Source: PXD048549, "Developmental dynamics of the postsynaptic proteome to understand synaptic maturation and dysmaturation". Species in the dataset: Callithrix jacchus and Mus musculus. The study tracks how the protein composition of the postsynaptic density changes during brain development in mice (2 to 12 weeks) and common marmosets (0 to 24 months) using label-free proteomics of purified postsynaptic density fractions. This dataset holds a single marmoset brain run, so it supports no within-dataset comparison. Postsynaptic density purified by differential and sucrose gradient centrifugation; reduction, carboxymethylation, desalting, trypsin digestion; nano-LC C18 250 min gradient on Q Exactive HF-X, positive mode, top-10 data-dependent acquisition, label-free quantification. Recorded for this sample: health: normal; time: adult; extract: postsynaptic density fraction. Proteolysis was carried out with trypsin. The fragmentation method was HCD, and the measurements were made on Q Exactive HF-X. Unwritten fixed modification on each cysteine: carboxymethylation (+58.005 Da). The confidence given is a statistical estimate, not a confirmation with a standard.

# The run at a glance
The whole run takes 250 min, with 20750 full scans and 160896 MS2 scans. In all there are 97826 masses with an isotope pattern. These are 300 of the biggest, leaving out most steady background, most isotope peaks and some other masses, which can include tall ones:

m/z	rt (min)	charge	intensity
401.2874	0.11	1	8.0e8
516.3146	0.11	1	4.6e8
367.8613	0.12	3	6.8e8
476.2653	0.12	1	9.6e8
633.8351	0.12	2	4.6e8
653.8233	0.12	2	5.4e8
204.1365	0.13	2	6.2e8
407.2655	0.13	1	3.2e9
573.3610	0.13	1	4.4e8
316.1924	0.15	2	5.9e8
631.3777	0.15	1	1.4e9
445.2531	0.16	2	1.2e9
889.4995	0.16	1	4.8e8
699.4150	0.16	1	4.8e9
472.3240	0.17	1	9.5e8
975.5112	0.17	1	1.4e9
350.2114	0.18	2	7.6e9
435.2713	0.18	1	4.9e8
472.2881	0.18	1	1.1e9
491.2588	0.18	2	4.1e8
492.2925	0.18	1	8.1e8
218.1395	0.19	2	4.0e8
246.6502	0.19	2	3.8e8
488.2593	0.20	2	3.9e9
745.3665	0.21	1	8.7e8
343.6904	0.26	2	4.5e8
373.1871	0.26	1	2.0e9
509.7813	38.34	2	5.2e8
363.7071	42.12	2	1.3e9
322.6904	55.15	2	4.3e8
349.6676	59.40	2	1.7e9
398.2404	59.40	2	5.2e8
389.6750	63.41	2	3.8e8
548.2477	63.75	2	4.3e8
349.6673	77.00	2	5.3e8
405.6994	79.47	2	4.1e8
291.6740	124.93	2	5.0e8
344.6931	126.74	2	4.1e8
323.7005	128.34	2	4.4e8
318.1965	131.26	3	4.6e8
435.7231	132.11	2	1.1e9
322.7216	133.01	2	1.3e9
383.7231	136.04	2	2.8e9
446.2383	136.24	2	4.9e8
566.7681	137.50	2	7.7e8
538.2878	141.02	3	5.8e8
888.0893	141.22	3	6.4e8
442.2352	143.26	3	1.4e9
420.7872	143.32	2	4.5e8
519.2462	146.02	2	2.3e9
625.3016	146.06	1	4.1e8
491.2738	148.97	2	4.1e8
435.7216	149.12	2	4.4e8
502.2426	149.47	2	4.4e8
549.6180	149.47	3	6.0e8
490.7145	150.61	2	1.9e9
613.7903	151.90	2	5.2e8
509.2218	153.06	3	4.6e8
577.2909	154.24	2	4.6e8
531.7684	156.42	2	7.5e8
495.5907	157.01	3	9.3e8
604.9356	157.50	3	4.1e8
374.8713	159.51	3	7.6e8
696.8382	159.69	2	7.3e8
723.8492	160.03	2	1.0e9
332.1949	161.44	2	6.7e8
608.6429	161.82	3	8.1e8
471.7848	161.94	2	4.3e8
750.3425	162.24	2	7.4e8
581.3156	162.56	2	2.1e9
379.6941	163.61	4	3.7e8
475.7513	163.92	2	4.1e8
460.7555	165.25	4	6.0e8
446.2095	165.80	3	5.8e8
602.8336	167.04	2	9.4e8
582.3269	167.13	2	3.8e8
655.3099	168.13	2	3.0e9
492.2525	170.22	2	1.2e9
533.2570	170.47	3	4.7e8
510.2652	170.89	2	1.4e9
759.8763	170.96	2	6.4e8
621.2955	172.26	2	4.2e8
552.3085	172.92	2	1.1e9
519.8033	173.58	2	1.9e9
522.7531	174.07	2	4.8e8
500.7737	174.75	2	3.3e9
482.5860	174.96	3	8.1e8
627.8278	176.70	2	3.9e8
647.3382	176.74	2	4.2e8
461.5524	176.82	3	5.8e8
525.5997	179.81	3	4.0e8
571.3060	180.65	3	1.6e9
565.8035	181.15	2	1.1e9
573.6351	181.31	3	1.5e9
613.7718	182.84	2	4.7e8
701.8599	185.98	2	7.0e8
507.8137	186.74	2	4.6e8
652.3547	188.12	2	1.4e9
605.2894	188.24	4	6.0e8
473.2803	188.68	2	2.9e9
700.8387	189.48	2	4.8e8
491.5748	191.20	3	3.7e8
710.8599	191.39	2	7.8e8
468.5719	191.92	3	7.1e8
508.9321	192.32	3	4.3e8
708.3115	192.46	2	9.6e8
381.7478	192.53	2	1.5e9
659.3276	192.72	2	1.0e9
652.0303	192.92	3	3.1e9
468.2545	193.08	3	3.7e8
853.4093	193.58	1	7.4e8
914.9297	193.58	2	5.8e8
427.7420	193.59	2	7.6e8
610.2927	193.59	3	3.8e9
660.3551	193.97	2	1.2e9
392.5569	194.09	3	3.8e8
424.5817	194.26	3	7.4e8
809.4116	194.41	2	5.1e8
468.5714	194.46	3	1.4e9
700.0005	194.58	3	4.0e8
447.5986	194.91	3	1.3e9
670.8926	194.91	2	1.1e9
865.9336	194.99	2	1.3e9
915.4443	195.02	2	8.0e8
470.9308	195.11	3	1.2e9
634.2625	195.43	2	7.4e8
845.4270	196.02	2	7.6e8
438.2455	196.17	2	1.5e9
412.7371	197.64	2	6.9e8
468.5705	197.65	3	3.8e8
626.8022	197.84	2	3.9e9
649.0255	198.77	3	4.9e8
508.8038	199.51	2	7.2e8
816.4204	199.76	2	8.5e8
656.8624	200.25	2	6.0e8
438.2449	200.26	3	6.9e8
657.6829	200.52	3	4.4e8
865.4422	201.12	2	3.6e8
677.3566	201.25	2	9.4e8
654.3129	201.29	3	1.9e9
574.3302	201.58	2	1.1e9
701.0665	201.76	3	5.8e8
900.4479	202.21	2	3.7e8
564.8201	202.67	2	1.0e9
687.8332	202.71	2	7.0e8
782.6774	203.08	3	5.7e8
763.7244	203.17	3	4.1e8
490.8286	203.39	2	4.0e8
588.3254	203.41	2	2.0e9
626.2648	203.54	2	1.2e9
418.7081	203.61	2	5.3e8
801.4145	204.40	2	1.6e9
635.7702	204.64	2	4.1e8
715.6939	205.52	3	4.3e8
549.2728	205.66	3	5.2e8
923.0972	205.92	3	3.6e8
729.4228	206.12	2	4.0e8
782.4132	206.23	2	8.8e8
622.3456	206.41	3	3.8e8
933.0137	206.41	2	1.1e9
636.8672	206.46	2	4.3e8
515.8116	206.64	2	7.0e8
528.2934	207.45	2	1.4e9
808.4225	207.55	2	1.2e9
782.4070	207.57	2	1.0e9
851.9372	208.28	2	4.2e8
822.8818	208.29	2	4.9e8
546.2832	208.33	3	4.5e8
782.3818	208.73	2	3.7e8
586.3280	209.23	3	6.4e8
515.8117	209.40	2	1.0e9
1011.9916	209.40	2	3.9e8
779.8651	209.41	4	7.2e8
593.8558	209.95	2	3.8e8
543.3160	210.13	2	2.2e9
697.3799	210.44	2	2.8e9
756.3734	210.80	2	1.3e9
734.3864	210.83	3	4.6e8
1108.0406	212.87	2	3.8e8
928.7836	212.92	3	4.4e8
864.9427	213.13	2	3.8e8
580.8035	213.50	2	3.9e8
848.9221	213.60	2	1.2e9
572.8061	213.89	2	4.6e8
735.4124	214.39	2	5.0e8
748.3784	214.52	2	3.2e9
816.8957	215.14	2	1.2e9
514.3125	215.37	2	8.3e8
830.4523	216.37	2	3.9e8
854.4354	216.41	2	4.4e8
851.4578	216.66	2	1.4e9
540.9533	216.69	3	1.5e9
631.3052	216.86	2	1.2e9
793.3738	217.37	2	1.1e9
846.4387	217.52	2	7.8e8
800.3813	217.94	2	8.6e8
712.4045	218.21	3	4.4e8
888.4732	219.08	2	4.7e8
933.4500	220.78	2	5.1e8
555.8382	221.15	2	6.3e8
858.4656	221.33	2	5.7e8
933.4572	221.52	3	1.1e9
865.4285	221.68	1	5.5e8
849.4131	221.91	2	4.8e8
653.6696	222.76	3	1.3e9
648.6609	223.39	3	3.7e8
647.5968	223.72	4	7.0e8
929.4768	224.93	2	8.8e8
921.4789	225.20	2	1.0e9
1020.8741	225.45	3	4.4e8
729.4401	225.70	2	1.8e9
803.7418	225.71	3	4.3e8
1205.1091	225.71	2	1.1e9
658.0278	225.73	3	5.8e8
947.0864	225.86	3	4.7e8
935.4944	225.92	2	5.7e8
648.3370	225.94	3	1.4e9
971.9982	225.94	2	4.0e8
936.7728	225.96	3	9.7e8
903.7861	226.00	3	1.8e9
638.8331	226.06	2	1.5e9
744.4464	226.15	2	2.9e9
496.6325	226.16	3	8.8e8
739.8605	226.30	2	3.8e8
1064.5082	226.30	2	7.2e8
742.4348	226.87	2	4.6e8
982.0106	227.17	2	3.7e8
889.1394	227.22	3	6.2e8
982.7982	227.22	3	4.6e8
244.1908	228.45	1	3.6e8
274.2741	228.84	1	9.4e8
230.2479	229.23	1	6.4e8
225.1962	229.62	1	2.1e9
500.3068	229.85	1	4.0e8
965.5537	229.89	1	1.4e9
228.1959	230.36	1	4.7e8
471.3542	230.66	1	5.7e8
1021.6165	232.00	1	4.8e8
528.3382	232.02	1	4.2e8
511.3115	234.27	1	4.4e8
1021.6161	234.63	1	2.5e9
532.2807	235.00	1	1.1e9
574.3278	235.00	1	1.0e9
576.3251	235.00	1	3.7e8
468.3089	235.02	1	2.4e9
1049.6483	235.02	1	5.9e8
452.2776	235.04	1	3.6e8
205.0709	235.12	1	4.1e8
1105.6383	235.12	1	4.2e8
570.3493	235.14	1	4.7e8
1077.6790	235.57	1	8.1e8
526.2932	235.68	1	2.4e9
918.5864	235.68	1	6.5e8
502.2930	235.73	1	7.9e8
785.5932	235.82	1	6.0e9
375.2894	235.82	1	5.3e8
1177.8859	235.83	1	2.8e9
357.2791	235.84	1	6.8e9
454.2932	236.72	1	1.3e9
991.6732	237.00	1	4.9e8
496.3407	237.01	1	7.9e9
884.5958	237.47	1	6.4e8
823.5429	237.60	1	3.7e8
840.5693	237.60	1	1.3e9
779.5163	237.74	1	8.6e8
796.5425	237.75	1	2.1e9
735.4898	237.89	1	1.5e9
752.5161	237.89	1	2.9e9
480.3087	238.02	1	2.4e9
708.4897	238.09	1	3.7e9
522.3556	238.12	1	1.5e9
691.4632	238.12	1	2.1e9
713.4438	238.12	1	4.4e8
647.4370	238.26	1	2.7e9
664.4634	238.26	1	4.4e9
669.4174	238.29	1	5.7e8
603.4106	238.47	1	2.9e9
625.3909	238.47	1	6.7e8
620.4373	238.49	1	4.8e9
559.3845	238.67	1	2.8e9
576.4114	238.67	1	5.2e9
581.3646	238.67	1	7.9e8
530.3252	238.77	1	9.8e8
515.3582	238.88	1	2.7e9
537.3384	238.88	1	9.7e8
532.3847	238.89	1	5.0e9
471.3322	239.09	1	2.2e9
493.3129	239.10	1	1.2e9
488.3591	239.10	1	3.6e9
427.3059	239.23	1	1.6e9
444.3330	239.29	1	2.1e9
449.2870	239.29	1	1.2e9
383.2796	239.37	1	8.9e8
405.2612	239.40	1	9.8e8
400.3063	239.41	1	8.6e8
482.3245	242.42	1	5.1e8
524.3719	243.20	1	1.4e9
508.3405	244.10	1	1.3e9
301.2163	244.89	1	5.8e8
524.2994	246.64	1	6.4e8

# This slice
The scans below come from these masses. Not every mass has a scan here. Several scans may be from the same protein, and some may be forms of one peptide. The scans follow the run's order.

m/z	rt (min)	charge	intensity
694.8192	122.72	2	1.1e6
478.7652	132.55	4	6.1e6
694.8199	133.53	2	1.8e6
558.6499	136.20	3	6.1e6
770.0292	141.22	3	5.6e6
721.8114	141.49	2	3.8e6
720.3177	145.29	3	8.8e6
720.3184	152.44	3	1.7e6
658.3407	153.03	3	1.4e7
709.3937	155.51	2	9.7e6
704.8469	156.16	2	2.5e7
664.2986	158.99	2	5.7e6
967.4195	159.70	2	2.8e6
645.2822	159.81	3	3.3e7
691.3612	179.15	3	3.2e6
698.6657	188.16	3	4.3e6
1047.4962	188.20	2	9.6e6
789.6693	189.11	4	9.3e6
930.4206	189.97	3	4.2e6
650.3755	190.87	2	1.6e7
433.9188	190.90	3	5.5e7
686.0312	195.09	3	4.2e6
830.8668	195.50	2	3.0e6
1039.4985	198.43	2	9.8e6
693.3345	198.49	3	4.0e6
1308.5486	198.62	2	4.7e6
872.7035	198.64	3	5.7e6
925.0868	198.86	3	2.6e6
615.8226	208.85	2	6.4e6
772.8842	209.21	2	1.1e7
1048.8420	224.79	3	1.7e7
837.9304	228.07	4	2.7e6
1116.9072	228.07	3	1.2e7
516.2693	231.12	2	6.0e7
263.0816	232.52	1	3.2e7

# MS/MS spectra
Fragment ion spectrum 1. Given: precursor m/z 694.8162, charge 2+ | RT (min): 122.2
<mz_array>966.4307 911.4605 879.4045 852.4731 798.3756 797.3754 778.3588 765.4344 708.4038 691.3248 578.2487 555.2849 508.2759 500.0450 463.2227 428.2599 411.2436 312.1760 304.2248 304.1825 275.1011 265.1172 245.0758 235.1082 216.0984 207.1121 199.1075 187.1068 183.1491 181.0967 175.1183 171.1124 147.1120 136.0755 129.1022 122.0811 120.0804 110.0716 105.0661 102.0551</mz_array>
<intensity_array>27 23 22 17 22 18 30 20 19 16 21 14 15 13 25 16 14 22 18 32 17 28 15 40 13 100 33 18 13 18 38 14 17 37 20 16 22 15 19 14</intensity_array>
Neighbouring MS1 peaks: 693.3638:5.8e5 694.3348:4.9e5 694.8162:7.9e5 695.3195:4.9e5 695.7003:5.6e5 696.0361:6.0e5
Labelled peaks:
175.12 → y1
463.22 → y5
578.25 → y6
691.32 → y7
778.36 → y8
879.40 → y9
966.43 → y10
235.11 → b2
207.11 → a2
120.08 → imm F
Candidate: SFSTSTSLDSSGGR [very high]

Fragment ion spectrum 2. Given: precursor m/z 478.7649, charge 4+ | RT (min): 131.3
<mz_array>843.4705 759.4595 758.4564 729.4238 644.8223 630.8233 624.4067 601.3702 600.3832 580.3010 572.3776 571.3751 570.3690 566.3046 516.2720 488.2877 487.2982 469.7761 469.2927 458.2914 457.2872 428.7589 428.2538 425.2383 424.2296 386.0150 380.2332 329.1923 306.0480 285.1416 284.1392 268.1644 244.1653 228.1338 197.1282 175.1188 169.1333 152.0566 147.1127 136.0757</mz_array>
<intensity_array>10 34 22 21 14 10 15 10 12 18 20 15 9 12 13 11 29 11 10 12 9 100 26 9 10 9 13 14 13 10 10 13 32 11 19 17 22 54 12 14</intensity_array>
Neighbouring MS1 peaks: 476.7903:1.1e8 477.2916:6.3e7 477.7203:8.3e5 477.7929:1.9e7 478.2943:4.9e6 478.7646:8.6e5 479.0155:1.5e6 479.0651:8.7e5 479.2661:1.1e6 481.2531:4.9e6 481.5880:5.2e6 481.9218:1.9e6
Labelled peaks:
147.11 → y1
244.17 → y2
624.41 → y6
424.23 → b8^2
516.27 → b10^2
580.30 → b11^2
644.82 → b12^2
Candidate: GGPRPRPEPSQEPVALPK [high]

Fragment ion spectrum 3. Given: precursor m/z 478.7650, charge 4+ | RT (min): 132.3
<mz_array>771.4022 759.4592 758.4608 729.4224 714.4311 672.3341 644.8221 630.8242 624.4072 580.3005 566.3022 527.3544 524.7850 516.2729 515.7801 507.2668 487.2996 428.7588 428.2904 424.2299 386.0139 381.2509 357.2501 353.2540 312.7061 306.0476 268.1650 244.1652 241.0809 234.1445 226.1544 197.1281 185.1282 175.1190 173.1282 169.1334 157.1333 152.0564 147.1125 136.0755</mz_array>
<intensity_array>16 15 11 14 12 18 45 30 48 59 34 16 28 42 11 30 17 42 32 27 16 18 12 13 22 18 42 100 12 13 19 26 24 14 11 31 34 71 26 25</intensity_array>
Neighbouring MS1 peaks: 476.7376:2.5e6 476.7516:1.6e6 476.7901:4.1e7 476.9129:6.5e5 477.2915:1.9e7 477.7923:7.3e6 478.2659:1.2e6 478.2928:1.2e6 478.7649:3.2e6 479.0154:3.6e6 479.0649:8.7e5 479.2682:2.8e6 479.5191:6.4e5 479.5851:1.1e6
The same precursor as scan 2. Recurring here: that scan's b8^2, b10^2, b11^2, b12^2, y1, y2 and y6.
Labelled peaks:
147.11 → y1
244.17 → y2
357.25 → y3
428.29 → y4
527.35 → y5
624.41 → y6
312.71 → y6^2
424.23 → b8^2
516.27 → b10^2
580.30 → b11^2
644.82 → b12^2
226.15 → y2-18
524.79 → y10-17^2
507.27 → b10-18^2
157.13 → AL-28 internal
169.13 → PV-28 internal
185.13 → AL internal
197.13 → PV internal
268.17 → PVA internal
381.25 → PVAL internal
Candidate: GGPRPRPEPSQEPVALPK [very high]

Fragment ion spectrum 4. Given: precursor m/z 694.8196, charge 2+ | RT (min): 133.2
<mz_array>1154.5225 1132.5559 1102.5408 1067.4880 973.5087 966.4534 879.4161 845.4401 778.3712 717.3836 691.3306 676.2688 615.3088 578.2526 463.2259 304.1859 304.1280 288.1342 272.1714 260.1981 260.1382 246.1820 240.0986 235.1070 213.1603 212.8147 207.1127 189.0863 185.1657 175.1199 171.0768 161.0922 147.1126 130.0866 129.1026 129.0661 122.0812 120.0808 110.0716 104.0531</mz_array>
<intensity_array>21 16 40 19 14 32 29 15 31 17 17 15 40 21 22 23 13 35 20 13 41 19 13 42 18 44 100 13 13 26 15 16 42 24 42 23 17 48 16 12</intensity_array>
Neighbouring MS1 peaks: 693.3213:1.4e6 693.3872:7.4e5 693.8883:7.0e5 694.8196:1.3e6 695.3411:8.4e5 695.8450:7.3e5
Same precursor as scan 1, but 11 min later. Shared peaks include scan 1's b2, y1, y5, y6, y7, y8 and y9.
Labelled peaks:
175.12 → y1
463.23 → y5
578.25 → y6
691.33 → y7
778.37 → y8
879.42 → y9
966.45 → y10
1067.49 → y11
1154.52 → y12
235.11 → b2
304.13 → b3-18
207.11 → a2
161.09 → ST-28 internal
171.08 → ST-18 internal
189.09 → ST internal
120.08 → imm F
Candidate: SFSTSTSLDSSGGR [very high]

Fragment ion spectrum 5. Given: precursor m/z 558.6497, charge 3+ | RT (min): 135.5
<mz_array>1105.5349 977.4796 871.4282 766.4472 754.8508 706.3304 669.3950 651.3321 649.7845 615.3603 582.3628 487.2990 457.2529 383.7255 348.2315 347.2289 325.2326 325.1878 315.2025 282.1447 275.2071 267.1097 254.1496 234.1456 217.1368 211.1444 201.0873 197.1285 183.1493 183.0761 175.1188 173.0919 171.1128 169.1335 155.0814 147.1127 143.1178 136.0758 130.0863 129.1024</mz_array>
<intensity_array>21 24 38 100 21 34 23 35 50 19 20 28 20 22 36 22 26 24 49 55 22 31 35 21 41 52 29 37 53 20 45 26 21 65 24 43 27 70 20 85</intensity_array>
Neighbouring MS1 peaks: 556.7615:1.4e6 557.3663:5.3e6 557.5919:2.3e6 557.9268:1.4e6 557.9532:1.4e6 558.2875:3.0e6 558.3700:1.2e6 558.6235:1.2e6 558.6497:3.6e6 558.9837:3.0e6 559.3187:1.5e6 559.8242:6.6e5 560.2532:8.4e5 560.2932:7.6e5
Labelled peaks:
147.11 → y1
315.20 → y3
582.36 → y6
669.40 → y7
766.45 → y8
383.73 → y8^2
129.10 → y1-18
130.09 → y1-17
Candidate: QKGPQGLAQPSGPLPAK [high]

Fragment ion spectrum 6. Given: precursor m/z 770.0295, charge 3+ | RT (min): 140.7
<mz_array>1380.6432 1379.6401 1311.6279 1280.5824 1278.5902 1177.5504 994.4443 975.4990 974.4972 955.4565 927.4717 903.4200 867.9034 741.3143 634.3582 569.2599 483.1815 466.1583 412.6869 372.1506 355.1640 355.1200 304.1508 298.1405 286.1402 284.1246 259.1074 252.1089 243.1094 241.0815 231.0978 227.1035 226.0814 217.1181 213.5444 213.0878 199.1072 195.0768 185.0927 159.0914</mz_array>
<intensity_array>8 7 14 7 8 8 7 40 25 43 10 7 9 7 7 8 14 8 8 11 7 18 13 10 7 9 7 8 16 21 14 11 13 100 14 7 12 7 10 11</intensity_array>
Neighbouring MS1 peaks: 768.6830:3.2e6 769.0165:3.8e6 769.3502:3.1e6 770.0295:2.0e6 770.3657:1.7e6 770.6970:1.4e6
Labelled peaks:
217.12 → y2
304.15 → y3
955.46 → b9
1311.63 → b13
199.11 → y2-18
286.14 → y3-18
412.69 → b8-18^2
994.44 → b20-17^2
Candidate: SRGEHSSTLPASTPSYTSGTSPT [low]

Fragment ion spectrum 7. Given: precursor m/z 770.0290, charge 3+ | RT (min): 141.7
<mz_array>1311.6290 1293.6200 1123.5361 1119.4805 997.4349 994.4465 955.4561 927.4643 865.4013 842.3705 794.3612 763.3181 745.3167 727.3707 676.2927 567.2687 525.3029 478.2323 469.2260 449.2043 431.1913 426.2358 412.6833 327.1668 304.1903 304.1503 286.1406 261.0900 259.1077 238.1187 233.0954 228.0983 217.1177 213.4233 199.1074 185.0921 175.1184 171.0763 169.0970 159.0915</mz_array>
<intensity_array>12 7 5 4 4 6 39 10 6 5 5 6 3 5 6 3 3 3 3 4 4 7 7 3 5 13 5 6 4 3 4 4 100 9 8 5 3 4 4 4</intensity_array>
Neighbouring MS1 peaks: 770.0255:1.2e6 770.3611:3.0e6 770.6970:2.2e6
Labelled peaks:
217.12 → y2
304.15 → y3
997.43 → y10
567.27 → b5
842.37 → b8
955.46 → b9
478.23 → b9^2
1123.54 → b11
1311.63 → b13
199.11 → y2-18
286.14 → y3-18
412.68 → b8-18^2
469.23 → b9-18^2
1293.62 → b13-18
994.45 → b20-17^2
927.46 → a9
169.10 → PA internal
185.09 → PS internal
449.20 → TPSY internal
Candidate: SRGEHSSTLPASTPSYTSGTSPT [high]

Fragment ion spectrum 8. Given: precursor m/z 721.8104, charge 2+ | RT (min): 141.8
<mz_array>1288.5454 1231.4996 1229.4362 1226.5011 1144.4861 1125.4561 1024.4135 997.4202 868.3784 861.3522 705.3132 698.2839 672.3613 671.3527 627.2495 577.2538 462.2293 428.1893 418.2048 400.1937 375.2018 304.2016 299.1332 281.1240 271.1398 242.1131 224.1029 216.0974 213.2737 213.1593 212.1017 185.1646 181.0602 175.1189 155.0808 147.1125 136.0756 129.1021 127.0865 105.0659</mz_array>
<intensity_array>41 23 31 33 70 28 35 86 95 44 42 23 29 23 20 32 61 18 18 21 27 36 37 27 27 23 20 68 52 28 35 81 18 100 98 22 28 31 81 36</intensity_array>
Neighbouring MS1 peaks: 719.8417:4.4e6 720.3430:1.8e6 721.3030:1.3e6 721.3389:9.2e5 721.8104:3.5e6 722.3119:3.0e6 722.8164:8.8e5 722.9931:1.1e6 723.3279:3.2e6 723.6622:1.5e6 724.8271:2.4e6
Labelled peaks:
175.12 → y1
462.23 → y4
577.25 → y5
705.31 → y6
868.38 → y7
997.42 → y8
1144.49 → y9
1288.55 → y11
155.08 → b2
212.10 → b3
299.13 → b4
281.12 → b4-18
428.19 → b5-18
127.09 → a2
271.14 → a4
224.10 → PGS-18 internal
242.11 → PGS internal
136.08 → imm Y
Candidate: GPGSFEYQDTADR [very high]

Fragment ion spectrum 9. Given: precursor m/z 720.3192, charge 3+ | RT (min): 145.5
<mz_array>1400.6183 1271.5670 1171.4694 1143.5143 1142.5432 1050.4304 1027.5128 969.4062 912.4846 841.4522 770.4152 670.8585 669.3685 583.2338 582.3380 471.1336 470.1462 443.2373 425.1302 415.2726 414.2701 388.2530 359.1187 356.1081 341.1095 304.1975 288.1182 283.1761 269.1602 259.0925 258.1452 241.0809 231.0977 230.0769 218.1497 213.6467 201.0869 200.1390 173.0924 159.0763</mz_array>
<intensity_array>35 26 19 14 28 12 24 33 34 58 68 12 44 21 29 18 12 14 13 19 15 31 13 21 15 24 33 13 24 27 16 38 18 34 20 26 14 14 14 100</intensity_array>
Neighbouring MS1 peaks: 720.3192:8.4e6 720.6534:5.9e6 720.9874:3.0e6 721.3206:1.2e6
Labelled peaks:
218.15 → y2
388.25 → y4
582.34 → y6
669.37 → y7
770.42 → y8
841.45 → y9
912.48 → y10
1027.51 → y11
1142.54 → y12
1400.62 → y14
159.08 → b2
288.12 → b3
200.14 → y2-18
173.09 → AT internal
201.09 → AE internal
230.08 → DN internal
231.10 → EE-28 internal
241.08 → EE-18 internal
259.09 → EE internal
341.11 → EDN-18 internal
359.12 → EDN internal
Candidate: SAEEDNLEEDDAATSGHGLAK [very high]

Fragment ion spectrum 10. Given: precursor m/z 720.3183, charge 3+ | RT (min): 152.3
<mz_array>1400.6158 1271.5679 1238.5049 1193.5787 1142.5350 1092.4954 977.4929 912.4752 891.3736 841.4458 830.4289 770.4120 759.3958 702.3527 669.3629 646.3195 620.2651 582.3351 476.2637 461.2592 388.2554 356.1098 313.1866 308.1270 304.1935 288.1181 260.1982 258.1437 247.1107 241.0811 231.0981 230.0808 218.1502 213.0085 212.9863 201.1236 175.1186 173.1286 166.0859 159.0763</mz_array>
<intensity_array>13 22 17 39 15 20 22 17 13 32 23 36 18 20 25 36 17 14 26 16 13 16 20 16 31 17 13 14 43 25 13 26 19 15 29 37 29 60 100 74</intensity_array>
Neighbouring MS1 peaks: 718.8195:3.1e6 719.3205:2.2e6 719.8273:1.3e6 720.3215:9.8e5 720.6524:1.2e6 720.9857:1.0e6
Same precursor as scan 9, but 7 min later. Shared peaks include that scan's y4, y6, y7, y8, y9, y10, y12 and y14.
Labelled peaks:
218.15 → y2
388.26 → y4
582.34 → y6
669.36 → y7
770.41 → y8
841.45 → y9
912.48 → y10
1142.54 → y12
1271.57 → y13
1400.62 → y14
159.08 → b2
288.12 → b3
201.12 → y2-17
Candidate: SAEEDNLEEDDAATSGHGLAK [very high]

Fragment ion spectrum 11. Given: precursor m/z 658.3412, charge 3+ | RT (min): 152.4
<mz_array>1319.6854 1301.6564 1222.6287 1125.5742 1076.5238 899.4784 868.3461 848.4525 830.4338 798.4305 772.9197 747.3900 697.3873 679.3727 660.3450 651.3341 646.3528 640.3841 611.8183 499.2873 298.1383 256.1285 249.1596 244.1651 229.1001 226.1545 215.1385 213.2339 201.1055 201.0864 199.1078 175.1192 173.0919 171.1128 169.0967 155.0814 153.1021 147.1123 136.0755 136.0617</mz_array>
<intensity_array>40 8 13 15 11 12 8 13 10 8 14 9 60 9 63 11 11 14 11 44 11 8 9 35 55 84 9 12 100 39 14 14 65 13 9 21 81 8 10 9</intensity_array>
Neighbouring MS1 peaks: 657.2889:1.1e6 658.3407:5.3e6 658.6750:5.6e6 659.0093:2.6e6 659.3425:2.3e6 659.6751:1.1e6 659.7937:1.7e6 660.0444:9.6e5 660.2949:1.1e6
Labelled peaks:
147.11 → y1
244.17 → y2
499.29 → y5
697.39 → y7
798.43 → y8
899.48 → y9
1125.57 → y11
1222.63 → y12
611.82 → y12^2
1319.69 → y13
660.35 → y13^2
772.92 → y15^2
201.09 → b2
298.14 → b3
226.15 → y2-18
679.37 → y7-18
651.33 → y13-18^2
173.09 → a2
155.08 → PG internal
171.11 → TP-28 internal
199.11 → TP internal
201.11 → PM-28 internal
229.10 → PM internal
256.13 → TPG internal
646.35 → PKPPPE internal
Candidate: AEPMPKPPPETTPTPGTPK [very high]

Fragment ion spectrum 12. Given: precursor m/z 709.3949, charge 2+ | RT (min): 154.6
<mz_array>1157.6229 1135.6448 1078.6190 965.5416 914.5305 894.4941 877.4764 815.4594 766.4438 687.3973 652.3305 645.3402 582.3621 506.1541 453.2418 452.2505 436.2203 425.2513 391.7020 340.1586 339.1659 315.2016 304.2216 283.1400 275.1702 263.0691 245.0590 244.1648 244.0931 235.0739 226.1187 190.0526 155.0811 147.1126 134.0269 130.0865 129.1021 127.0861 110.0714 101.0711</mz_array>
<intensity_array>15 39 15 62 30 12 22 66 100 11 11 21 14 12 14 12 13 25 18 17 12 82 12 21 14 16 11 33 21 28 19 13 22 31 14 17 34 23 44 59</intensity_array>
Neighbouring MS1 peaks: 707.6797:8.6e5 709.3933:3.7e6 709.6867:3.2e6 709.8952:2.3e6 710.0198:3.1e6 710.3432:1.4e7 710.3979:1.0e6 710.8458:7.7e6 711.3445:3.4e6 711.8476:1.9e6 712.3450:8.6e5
Compared with scan 5, the neutral mass is about 256.15 Da lighter. Shared peaks include that scan's y1, y3, y6 and y8.
Labelled peaks:
147.11 → y1
315.20 → y3
582.36 → y6
766.44 → y8
894.49 → y9
965.54 → y10
1078.62 → y11
1135.64 → y12
155.08 → b2
283.14 → b3
340.16 → b4
453.24 → b5
652.33 → b7
129.10 → y1-18
130.09 → y1-17
877.48 → y9-17
436.22 → b5-17
127.09 → a2
425.25 → a5
226.12 → PQ internal
339.17 → PSGP internal
452.25 → PSGPL internal
101.07 → imm Q
Candidate: GPQGLAQPSGPLPAK [very high]
Another precursor seems to contribute: CTGGEVGATSALAPK (2+), giving y2 244.16, b2 263.07, b5 506.15, y7 687.40, y9 815.46, y10 914.53

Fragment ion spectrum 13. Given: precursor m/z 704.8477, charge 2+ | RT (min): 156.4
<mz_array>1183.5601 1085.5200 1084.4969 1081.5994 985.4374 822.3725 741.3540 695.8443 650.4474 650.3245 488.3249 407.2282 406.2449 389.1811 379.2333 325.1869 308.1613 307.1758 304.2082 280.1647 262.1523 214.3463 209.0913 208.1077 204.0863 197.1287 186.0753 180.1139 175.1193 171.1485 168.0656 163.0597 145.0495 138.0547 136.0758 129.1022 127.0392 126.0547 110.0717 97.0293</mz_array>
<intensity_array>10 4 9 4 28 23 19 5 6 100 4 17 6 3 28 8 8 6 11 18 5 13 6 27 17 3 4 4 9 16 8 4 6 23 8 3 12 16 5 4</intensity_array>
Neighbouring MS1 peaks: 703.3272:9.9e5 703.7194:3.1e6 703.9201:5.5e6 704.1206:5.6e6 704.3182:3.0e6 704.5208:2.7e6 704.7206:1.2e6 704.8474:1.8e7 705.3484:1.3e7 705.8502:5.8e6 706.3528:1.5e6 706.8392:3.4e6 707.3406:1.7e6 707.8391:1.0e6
Labelled peaks:
175.12 → y1
262.15 → y2
650.32 → y5
822.37 → y7
985.44 → y8
1084.50 → y9
1183.56 → y10
325.19 → b3
208.11 → b2-18
209.09 → b2-17
307.18 → b3-18
308.16 → b3-17
406.24 → b4-18
407.23 → b4-17
741.35 → b7-18
695.84 → p-18^2
197.13 → PV internal
389.18 → PYQ internal
136.08 → imm Y
Candidate: QPVVYGDPYQSR [very high]

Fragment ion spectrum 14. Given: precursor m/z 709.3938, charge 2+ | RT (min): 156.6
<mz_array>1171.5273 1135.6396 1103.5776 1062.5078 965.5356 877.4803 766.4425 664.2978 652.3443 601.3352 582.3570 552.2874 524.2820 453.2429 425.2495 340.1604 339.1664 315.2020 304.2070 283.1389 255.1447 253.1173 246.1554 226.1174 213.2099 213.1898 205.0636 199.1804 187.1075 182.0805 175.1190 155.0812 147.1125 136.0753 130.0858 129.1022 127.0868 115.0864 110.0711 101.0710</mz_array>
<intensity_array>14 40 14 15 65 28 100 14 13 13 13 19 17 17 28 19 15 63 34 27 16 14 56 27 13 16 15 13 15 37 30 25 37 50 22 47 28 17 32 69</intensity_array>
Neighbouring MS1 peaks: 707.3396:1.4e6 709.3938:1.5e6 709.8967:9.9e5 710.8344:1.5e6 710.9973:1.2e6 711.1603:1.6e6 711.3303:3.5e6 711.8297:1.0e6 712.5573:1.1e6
The same precursor as scan 12, but 2 min later. The peaks in common include that scan's b5, b7, y1, y3, y6, y8, y10 and y12.
Labelled peaks:
147.11 → y1
315.20 → y3
582.36 → y6
766.44 → y8
965.54 → y10
1135.64 → y12
155.08 → b2
283.14 → b3
340.16 → b4
453.24 → b5
524.28 → b6
652.34 → b7
1103.58 → b12
129.10 → y1-18
130.09 → y1-17
877.48 → y9-17
127.09 → a2
255.14 → a3
425.25 → a5
226.12 → PQ internal
339.17 → PSGP internal
101.07 → imm Q
Candidate: GPQGLAQPSGPLPAK [very high]

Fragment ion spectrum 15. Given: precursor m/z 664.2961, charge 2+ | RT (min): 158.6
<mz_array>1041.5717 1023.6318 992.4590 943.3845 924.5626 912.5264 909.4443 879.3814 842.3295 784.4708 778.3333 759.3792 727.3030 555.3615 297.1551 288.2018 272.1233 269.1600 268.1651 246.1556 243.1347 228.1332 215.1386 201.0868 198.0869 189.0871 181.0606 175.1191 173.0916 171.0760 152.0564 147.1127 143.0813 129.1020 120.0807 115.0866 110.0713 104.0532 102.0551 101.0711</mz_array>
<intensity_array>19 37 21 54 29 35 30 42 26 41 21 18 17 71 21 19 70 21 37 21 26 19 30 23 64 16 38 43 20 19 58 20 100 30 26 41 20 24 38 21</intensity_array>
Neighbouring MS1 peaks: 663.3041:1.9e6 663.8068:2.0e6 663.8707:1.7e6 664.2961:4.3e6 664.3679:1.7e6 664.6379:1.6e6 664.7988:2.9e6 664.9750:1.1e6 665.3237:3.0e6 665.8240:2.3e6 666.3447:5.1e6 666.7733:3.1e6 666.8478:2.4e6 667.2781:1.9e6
Labelled peaks:
175.12 → y1
727.30 → y5
842.33 → y6
943.38 → y7
143.08 → b2
272.12 → b3
778.33 → y6-64
879.38 → y7-64
115.09 → a2
102.06 → imm E
104.05 → imm M
120.08 → imm F
Candidate: AAELTDEEFM(+15.99)R [very high]
Another precursor seems to contribute: ATLEQTQPAVLR (2+), giving b2 173.09, y2 288.20, y5 555.36, y7 784.47, y8 912.53, y9 1041.57

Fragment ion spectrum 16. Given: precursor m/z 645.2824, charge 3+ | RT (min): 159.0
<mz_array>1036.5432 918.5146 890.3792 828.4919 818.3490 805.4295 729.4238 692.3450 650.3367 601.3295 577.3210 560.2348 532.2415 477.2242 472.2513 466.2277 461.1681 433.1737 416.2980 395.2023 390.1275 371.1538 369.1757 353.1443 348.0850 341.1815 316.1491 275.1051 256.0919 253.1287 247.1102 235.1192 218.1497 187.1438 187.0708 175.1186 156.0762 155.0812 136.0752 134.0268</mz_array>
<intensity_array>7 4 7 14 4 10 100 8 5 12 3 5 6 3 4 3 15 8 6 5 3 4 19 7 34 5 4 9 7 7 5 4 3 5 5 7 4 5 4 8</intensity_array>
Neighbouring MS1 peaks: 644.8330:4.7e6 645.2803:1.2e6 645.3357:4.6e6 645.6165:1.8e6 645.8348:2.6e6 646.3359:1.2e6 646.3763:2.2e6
Labelled peaks:
175.12 → y1
395.20 → y3
477.22 → y8^2
818.35 → y13^2
890.38 → y15^2
155.08 → b2
136.08 → imm Y
Candidate: GPGSFEYQDTADRDYGR [high]

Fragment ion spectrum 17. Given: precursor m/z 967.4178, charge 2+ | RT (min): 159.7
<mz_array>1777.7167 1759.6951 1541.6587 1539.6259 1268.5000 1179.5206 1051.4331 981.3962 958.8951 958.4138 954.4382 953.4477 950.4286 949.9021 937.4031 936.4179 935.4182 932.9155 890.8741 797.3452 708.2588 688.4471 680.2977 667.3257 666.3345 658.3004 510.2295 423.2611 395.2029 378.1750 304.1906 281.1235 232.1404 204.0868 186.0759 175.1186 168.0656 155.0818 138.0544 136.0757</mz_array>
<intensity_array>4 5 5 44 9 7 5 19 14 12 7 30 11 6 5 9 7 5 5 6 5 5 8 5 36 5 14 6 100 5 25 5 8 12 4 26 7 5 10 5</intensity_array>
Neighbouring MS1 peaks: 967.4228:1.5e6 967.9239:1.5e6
The same neutral mass as scan 16, at another charge. Shared peaks include that scan's b2, y1 and y3.
Labelled peaks:
175.12 → y1
232.14 → y2
395.20 → y3
510.23 → y4
666.33 → y5
953.45 → y8
680.30 → y11^2
155.08 → b2
981.40 → b9
1268.50 → b12
1539.63 → b14
1759.70 → b16
378.18 → y3-17
935.42 → y8-18
936.42 → y8-17
1051.43 → y9-17
1179.52 → y10-17
281.12 → b4-18
958.41 → p-18^2
958.90 → p-17^2
136.08 → imm Y
Candidate: GPGSFEYQDTADRDYGR [very high]

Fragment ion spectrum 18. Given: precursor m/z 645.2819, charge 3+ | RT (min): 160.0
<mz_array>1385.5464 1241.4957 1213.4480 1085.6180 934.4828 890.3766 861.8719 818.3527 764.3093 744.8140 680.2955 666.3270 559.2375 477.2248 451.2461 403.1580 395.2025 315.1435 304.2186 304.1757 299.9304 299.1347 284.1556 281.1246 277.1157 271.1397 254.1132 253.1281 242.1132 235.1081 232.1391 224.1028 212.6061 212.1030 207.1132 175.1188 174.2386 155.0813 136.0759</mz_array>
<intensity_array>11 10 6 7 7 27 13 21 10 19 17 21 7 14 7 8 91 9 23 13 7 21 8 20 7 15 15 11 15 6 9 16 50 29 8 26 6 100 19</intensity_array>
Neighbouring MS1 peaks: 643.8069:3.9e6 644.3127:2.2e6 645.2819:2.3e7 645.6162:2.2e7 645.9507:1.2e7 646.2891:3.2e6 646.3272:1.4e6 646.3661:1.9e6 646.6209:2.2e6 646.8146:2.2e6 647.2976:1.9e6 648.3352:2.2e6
The same precursor as scan 16. Shared peaks include that scan's b2, y1, y3, y8^2, y13^2 and y15^2.
Labelled peaks:
175.12 → y1
232.14 → y2
395.20 → y3
666.33 → y5
477.22 → y8^2
680.30 → y11^2
744.81 → y12^2
818.35 → y13^2
861.87 → y14^2
890.38 → y15^2
155.08 → b2
212.10 → b3
299.13 → b4
281.12 → b4-18
271.14 → a4
207.11 → SF-28 internal
224.10 → PGS-18 internal
235.11 → SF internal
242.11 → PGS internal
277.12 → FE internal
136.08 → imm Y
Candidate: GPGSFEYQDTADRDYGR [very high]

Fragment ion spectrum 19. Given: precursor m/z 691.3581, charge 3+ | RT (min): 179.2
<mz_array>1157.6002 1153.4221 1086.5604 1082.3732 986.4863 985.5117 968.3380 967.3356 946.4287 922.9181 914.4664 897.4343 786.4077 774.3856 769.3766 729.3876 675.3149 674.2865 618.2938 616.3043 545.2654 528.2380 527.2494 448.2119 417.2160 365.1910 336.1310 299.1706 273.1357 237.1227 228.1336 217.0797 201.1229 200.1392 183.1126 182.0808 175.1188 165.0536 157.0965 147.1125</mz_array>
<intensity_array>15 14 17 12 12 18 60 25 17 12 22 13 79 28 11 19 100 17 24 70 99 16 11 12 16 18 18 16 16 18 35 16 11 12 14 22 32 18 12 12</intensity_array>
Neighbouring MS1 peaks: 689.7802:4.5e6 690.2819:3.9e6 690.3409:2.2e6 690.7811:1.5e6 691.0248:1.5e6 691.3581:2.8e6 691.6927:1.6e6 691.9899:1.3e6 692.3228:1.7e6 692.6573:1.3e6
Labelled peaks:
175.12 → y1
448.21 → y4
545.27 → y5
273.14 → y5^2
616.30 → y6
729.39 → y7
365.19 → y7^2
786.41 → y8
914.47 → y9
985.51 → y10
986.49 → y19^2
157.10 → b2
1086.56 → b10
1157.60 → b11
527.25 → y5-18
528.24 → y5-17
769.38 → y8-17
897.43 → y9-17
299.17 → QGL internal
Candidate: VGSSM(+15.99)RPLLEAQGLAPSGER at M+1 [very high]

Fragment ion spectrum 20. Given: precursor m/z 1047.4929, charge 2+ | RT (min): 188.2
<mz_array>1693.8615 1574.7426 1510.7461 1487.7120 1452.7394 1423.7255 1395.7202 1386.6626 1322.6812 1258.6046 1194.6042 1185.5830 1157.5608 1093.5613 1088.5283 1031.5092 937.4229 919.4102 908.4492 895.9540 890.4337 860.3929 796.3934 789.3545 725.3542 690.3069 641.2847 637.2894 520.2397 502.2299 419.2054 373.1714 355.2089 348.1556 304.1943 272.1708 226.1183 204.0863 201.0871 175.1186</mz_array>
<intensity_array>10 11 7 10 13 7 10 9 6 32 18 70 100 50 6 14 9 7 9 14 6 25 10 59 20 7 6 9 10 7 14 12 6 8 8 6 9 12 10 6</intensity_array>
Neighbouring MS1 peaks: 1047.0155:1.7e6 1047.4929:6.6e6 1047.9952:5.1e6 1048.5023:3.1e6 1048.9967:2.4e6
Labelled peaks:
175.12 → y1
272.17 → y2
419.21 → y3
789.35 → y7
860.39 → y8
1157.56 → y11
1258.60 → y12
1386.66 → y13
1487.71 → y14
1574.74 → y15
373.17 → b4
520.24 → b5
937.42 → b9
355.21 → y3-64
725.35 → y7-64
796.39 → y8-64
1093.56 → y11-64
1194.60 → y12-64
1510.75 → y15-64
226.12 → b3-18
502.23 → b5-18
690.31 → b7-18
919.41 → b9-18
201.09 → AE internal
348.16 → AEF internal
Candidate: ATAEFSTQTPSLAPASDM(+15.99)PR [very high]

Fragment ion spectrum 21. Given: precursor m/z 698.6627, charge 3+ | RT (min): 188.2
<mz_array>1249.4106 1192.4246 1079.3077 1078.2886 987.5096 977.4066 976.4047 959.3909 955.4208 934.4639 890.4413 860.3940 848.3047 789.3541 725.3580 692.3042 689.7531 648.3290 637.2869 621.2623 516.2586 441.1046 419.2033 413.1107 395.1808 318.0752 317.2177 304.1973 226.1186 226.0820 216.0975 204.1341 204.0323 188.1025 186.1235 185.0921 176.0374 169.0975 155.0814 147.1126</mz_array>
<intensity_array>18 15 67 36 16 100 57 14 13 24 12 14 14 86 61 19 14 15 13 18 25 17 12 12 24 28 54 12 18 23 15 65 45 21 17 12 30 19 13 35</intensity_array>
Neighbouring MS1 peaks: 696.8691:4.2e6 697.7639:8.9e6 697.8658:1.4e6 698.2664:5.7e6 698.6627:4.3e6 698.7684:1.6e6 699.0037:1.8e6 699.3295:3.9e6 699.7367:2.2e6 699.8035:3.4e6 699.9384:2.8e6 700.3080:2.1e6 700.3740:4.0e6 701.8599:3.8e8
The same neutral mass as scan 20, in a different charge state and at about the same time. The peaks in common include scan 20's y3, y7 and y8.
Labelled peaks:
419.20 → y3
621.26 → y5
692.30 → y6
789.35 → y7
395.18 → y7^2
860.39 → y8
725.36 → y7-64
155.08 → b2-18
226.12 → b3-18
Candidate: ATAEFSTQTPSLAPASDM(+15.99)PR [high]

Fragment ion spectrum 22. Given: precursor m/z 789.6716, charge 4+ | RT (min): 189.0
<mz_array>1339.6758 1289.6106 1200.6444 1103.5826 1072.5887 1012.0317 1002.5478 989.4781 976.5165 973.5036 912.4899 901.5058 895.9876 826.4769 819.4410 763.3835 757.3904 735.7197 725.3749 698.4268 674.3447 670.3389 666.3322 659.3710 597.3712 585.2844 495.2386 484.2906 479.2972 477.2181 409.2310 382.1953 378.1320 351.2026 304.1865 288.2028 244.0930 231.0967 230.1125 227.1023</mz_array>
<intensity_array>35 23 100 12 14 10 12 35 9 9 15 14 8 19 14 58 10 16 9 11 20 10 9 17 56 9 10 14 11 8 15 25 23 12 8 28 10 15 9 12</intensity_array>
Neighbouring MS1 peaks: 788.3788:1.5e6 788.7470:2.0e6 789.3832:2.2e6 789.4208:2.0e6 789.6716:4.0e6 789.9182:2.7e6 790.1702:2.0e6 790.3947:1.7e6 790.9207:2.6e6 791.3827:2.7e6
Labelled peaks:
409.23 → y3
666.33 → y6
763.38 → y7
382.20 → y7^2
989.48 → y9
495.24 → y9^2
1339.68 → y13
670.34 → y13^2
819.44 → y16^2
912.49 → y18^2
976.52 → y19^2
1012.03 → y20^2
484.29 → b4
597.37 → b5
698.43 → b6
826.48 → b7
973.50 → b8
725.37 → y14-18^2
227.10 → PE internal
230.11 → TQ internal
351.20 → PGPV internal
Candidate: RDVLITQM(+15.99)GTAQSVGLKPGPVPEPGAEPHR at M+2 [high]

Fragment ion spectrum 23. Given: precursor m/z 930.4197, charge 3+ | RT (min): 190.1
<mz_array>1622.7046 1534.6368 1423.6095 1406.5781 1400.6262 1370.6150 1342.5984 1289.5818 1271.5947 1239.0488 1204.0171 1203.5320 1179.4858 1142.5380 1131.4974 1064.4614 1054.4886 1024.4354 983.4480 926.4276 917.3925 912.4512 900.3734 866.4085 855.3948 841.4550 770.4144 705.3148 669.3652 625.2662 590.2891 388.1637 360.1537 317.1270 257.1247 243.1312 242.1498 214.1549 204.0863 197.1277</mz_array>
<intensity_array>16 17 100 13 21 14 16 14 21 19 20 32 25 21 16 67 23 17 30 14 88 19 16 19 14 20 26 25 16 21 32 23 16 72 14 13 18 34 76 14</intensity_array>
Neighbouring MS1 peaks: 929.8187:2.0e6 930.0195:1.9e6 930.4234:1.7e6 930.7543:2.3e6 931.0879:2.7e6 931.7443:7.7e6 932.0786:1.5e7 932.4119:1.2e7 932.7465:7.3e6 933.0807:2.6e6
Relative to scan 9, the neutral mass is about 630.30 Da heavier. The peaks in common include that scan's y7, y8, y9, y12 and y14.
Labelled peaks:
669.37 → y7
770.41 → y8
841.46 → y9
1142.54 → y12
1271.59 → y13
1400.63 → y14
242.15 → b2
214.15 → a2
Candidate: QILEM(+15.99)SAEEDNLEEDDAATSGHGLAK [high]

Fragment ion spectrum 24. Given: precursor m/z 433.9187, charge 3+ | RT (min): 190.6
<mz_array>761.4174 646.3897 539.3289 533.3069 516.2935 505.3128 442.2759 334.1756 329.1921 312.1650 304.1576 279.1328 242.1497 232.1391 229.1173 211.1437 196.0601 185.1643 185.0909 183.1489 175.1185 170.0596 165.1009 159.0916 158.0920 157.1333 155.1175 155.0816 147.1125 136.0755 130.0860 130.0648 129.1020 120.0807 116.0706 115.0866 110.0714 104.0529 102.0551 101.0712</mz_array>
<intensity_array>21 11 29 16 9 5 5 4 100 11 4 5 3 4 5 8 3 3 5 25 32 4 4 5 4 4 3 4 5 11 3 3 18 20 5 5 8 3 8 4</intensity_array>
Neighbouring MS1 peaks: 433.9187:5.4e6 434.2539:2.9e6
Labelled peaks:
175.12 → y1
232.14 → y2
329.19 → y3
165.10 → y3^2
442.28 → y4
539.33 → y5
533.31 → b5
646.39 → b6
761.42 → b7
158.09 → y1-17
312.17 → y3-17
505.31 → a5
155.08 → PG internal
183.15 → PI-28 internal
211.14 → PI internal
229.12 → LD internal
242.15 → GLA internal
334.18 → YGL internal
136.08 → imm Y
Candidate: KYGLALDPIPGR [very high]

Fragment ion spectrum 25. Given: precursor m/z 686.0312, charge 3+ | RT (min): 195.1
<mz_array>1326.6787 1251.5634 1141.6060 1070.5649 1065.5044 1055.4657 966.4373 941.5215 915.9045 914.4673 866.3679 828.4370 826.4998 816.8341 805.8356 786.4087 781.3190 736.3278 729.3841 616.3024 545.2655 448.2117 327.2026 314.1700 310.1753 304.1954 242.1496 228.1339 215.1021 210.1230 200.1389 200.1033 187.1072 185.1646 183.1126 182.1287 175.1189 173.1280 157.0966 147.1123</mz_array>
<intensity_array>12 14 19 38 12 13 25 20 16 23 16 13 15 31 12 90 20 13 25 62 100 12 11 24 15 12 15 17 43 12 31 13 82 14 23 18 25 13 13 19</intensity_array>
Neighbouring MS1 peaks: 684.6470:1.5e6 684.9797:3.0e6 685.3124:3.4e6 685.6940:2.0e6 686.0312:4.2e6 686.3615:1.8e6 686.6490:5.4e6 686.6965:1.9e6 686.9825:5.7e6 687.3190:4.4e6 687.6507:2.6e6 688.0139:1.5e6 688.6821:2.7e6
Labelled peaks:
175.12 → y1
448.21 → y4
545.27 → y5
616.30 → y6
729.38 → y7
786.41 → y8
914.47 → y9
157.10 → b2
828.44 → b8
941.52 → b9
1070.56 → b10
1141.61 → b11
1326.68 → b13
200.10 → AQ internal
242.15 → GLA internal
314.17 → LEA internal
Candidate: VGSSMRPLLEAQGLAPSGER at M+1 [very high]

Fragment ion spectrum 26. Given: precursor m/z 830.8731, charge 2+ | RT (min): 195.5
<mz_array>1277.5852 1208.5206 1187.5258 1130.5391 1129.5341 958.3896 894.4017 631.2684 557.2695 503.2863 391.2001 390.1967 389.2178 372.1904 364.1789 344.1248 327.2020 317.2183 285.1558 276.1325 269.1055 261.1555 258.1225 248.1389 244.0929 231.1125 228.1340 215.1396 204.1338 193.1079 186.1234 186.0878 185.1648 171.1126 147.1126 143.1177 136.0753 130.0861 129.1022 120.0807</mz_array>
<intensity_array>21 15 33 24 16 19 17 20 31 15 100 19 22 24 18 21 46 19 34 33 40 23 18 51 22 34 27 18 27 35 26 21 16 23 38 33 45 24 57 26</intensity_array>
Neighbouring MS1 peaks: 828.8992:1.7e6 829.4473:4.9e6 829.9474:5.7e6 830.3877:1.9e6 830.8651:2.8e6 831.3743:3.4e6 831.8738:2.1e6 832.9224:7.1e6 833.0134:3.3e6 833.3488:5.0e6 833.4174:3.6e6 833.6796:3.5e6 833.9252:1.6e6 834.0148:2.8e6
Labelled peaks:
147.11 → y1
391.20 → y3
276.13 → b2
389.22 → b3
129.10 → y1-18
130.09 → y1-17
327.20 → y3-64
894.40 → y8-64
1208.52 → y11-64
258.12 → b2-18
372.19 → b3-17
557.27 → b5-17
248.14 → a2
344.12 → MDP internal
120.08 → imm F
136.08 → imm Y
Candidate: QFLNAESAYMDPM(+15.99)K [high]

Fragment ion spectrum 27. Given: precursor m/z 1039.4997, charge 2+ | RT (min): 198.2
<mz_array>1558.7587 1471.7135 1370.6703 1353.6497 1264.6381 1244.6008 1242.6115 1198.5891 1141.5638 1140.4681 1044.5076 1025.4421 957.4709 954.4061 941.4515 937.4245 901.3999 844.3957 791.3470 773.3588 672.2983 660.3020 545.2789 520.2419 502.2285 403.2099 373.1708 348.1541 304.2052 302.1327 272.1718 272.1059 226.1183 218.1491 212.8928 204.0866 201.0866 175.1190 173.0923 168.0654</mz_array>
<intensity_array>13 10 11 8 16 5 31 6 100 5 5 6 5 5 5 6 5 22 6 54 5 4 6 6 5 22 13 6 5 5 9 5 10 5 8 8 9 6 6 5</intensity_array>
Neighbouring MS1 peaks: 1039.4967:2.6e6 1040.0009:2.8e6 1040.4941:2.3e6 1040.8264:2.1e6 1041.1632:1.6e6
Compared with scan 20, this peptide measures about 15.99 Da lighter. Recurring here: that scan's b4, b5, b9, y1 and y2. Shifted by that mass: scan 20's y3 to 403.21, y7 to 773.36, y8 to 844.40, y11 to 1141.56, y12 to 1242.61.
Labelled peaks:
175.12 → y1
272.17 → y2
403.21 → y3
773.36 → y7
844.40 → y8
957.47 → y9
1044.51 → y10
1141.56 → y11
1242.61 → y12
1370.67 → y13
1471.71 → y14
1558.76 → y15
173.09 → b2
373.17 → b4
520.24 → b5
937.42 → b9
1353.65 → y13-17
226.12 → b3-18
502.23 → b5-18
201.09 → AE internal
302.13 → TAE internal
348.15 → AEF internal
Candidate: ATAEFSTQTPSLAPASDMPR [very high]

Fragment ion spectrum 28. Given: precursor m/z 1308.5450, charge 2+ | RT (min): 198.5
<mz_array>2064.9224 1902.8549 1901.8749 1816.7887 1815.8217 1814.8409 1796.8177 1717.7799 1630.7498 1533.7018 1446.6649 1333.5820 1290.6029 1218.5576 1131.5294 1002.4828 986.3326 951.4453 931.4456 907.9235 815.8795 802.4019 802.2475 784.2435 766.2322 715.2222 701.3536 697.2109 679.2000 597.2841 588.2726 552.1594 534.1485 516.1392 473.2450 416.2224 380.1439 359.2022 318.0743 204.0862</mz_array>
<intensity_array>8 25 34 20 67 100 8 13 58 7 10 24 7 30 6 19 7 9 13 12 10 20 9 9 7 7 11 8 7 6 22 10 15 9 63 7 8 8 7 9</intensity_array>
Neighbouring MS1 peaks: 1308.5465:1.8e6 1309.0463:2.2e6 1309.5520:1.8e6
Labelled peaks:
359.20 → y3
416.22 → y4
473.25 → y5
588.27 → y6
701.35 → y7
802.40 → y8
931.45 → y9
1002.48 → y10
1131.53 → y11
1218.56 → y12
1333.58 → y13
1446.66 → y14
1533.70 → y15
1630.75 → y16
815.88 → y16^2
1717.78 → y17
1814.84 → y18
907.92 → y18^2
1901.87 → y19
951.45 → y19^2
2064.92 → y20
552.16 → b5
715.22 → b6
802.25 → b7
986.33 → b9
1796.82 → y18-18
318.07 → b3-18
534.15 → b5-18
697.21 → b6-18
784.24 → b7-18
380.14 → SEY internal
597.28 → PSPSLD internal
Candidate: SSCSEYSPSPSLDSEAETLDGGPSR [very high]

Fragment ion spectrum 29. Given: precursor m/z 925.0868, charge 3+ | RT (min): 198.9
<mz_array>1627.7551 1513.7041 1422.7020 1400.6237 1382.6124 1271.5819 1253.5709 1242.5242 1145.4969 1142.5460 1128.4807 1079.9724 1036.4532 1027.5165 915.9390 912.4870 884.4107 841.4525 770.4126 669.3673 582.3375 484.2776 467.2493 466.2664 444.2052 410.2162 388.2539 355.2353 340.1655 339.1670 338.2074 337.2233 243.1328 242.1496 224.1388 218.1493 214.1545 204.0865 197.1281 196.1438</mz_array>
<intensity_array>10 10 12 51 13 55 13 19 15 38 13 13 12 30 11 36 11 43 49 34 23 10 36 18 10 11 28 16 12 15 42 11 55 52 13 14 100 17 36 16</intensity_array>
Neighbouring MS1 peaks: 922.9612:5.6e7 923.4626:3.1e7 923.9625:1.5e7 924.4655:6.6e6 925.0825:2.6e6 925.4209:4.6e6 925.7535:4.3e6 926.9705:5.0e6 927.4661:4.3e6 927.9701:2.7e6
Against scan 23, the neutral mass is about 16.00 Da lighter. Shared peaks include scan 23's b2, y7, y8, y9, y12, y13 and y14.
Labelled peaks:
218.15 → y2
388.25 → y4
582.34 → y6
669.37 → y7
770.41 → y8
841.45 → y9
912.49 → y10
1027.52 → y11
1142.55 → y12
1271.58 → y13
1400.62 → y14
1513.70 → y15
1627.76 → y16
1036.45 → y20^2
1079.97 → y21^2
1145.50 → y22^2
242.15 → b2
355.24 → b3
484.28 → b4
1253.57 → y13-18
1382.61 → y14-18
224.14 → b2-18
337.22 → b3-18
338.21 → b3-17
466.27 → b4-18
467.25 → b4-17
884.41 → b8-18
1128.48 → b10-18
1242.52 → b11-18
214.15 → a2
243.13 → LE internal
Candidate: QILEMSAEEDNLEEDDAATSGHGLAK [very high]

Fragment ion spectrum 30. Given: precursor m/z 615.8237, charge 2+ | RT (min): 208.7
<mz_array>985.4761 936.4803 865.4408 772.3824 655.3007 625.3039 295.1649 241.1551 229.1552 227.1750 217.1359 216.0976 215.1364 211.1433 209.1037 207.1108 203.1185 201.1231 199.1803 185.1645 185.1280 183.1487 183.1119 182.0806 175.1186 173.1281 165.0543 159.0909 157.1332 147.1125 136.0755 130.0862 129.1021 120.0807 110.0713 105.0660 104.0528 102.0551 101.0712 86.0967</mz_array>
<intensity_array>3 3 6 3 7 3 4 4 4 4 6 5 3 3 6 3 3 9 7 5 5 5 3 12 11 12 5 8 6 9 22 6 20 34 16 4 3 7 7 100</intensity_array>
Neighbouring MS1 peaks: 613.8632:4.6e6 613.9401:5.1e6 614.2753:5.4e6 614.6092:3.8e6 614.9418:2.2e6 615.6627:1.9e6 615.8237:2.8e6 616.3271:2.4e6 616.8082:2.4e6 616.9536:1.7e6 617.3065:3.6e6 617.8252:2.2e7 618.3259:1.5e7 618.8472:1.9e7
Labelled peaks:
182.08 → y1
295.16 → y2
655.30 → b8
865.44 → b10
936.48 → b11
216.10 → SAG internal
86.10 → imm L/I
136.08 → imm Y
Candidate: APSAGVDGPLALY [moderate]

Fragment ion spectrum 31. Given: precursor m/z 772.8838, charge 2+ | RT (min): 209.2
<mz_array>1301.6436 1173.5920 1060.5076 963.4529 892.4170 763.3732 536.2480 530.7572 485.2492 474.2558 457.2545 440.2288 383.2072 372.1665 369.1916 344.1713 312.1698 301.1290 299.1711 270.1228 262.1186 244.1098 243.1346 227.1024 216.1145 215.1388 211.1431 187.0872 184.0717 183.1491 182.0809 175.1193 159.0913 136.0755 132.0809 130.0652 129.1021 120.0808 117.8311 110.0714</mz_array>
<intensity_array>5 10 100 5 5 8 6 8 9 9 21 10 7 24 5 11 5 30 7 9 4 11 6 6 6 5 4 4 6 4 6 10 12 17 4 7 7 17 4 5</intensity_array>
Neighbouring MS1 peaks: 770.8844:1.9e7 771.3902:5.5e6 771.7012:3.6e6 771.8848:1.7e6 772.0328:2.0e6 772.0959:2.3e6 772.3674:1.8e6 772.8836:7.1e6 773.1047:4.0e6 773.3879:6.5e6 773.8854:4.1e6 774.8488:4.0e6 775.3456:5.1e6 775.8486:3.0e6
Labelled peaks:
175.12 → y1
536.25 → y4
763.37 → y6
892.42 → y7
963.45 → y8
1060.51 → y9
530.76 → y9^2
1173.59 → y10
1301.64 → y12
244.11 → b2
301.13 → b3
372.17 → b4
485.25 → b5
216.11 → a2
344.17 → a4
457.25 → a5
183.15 → LP-28 internal
211.14 → LP internal
159.09 → imm W
Candidate: GWGALPAENISLCR [very high]

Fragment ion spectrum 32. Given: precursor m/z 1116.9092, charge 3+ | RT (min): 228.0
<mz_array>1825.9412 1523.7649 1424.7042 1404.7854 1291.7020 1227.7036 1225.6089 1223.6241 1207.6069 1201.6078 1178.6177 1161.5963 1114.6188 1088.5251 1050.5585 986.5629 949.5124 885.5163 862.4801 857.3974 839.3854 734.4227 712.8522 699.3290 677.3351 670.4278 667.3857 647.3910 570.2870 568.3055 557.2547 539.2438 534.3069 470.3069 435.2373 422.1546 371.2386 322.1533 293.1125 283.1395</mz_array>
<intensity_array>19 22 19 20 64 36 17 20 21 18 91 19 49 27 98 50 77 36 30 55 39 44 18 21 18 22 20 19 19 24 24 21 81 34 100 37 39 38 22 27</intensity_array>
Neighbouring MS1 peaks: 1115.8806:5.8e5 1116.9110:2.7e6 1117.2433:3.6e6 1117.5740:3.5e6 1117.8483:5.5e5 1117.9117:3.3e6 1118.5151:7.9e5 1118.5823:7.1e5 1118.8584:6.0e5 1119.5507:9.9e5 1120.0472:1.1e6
Labelled peaks:
322.15 → y2
435.24 → y3
534.31 → y4
647.39 → y5
734.42 → y6
862.48 → y7
949.51 → y8
1050.56 → y9
1178.62 → y10
1291.70 → y11
1404.79 → y12
1825.94 → y15
570.29 → b6
699.33 → b7
857.40 → b9
1225.61 → b13
1424.70 → b16
1523.76 → b17
371.24 → y3-64
470.31 → y4-64
670.43 → y6-64
885.52 → y8-64
986.56 → y9-64
1114.62 → y10-64
1161.60 → y10-17
1227.70 → y11-64
283.14 → b3-18
839.39 → b9-18
293.11 → YE internal
422.15 → YEE internal
557.25 → PATEGT internal
Candidate: ATQPATEGTPASLGAAVYEEILQTSQSIVLM(+15.99)R [very high]

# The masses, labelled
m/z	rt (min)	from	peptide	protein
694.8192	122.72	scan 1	SFSTSTSLDSSGGR	BSN
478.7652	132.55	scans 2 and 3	GGPRPRPEPSQEPVALPK	BSN
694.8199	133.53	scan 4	SFSTSTSLDSSGGR	BSN
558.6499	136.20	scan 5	QKGPQGLAQPSGPLPAK	BSN
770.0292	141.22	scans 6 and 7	SRGEHSSTLPASTPSYTSGTSPT	BSN
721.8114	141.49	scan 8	GPGSFEYQDTADR	BSN
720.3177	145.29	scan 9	SAEEDNLEEDDAATSGHGLAK	BSN
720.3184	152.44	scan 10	SAEEDNLEEDDAATSGHGLAK	BSN
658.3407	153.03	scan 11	AEPMPKPPPETTPTPGTPK	BSN
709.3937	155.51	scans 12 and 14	GPQGLAQPSGPLPAK	BSN
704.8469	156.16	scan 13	QPVVYGDPYQSR	BSN
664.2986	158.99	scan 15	AAELTDEEFM(+15.99)R	BSN
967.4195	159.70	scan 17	GPGSFEYQDTADRDYGR	BSN
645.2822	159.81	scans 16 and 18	GPGSFEYQDTADRDYGR	BSN
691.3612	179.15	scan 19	VGSSM(+15.99)RPLLEAQGLAPSGER at M+1	BSN
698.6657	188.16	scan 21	ATAEFSTQTPSLAPASDM(+15.99)PR	BSN
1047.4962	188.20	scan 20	ATAEFSTQTPSLAPASDM(+15.99)PR	BSN
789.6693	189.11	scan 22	RDVLITQM(+15.99)GTAQSVGLKPGPVPEPGAEPHR at M+2	BSN
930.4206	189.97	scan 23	QILEM(+15.99)SAEEDNLEEDDAATSGHGLAK	BSN
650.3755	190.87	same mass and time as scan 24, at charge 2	KYGLALDPIPGR	BSN
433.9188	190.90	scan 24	KYGLALDPIPGR	BSN
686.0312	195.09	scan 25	VGSSMRPLLEAQGLAPSGER at M+1	BSN
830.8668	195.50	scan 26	QFLNAESAYMDPM(+15.99)K	BSN
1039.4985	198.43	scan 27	ATAEFSTQTPSLAPASDMPR	BSN
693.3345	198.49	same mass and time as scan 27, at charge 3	ATAEFSTQTPSLAPASDMPR	BSN
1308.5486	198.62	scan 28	SSCSEYSPSPSLDSEAETLDGGPSR	BSN
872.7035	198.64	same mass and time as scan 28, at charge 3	SSCSEYSPSPSLDSEAETLDGGPSR	BSN
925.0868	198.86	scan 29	QILEMSAEEDNLEEDDAATSGHGLAK	BSN
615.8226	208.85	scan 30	APSAGVDGPLALY (uncertain)	BSN, if the peptide is right
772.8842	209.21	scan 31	GWGALPAENISLCR	BSN
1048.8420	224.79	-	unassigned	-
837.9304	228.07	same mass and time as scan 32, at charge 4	ATQPATEGTPASLGAAVYEEILQTSQSIVLM(+15.99)R	BSN
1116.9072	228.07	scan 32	ATQPATEGTPASLGAAVYEEILQTSQSIVLM(+15.99)R	BSN
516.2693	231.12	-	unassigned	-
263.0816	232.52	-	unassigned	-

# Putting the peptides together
- Scans 1, 2, 3, 4, 5, 7, 8, 9, 10, 11, 12, 13, 14, 15, 16, 17, 18, 19, 20, 21, 22, 23, 24, 25, 26, 27, 28, 29, 31 and 32: 20 peptides of Bassoon presynaptic cytomatrix protein (BSN, F6T4B8). These scans cover residues 557-573, 618-636, 729-748, 837-847, 849-874, 880-897, 978-1000, 1124-1148, 1226-1274, 1292-1305, 1325-1338, 1503-1522, 1634-1647, 1698-1709, 1752-1763 and 1819-1848 of its 3934 residues. Scans 6 and 30 may belong here too.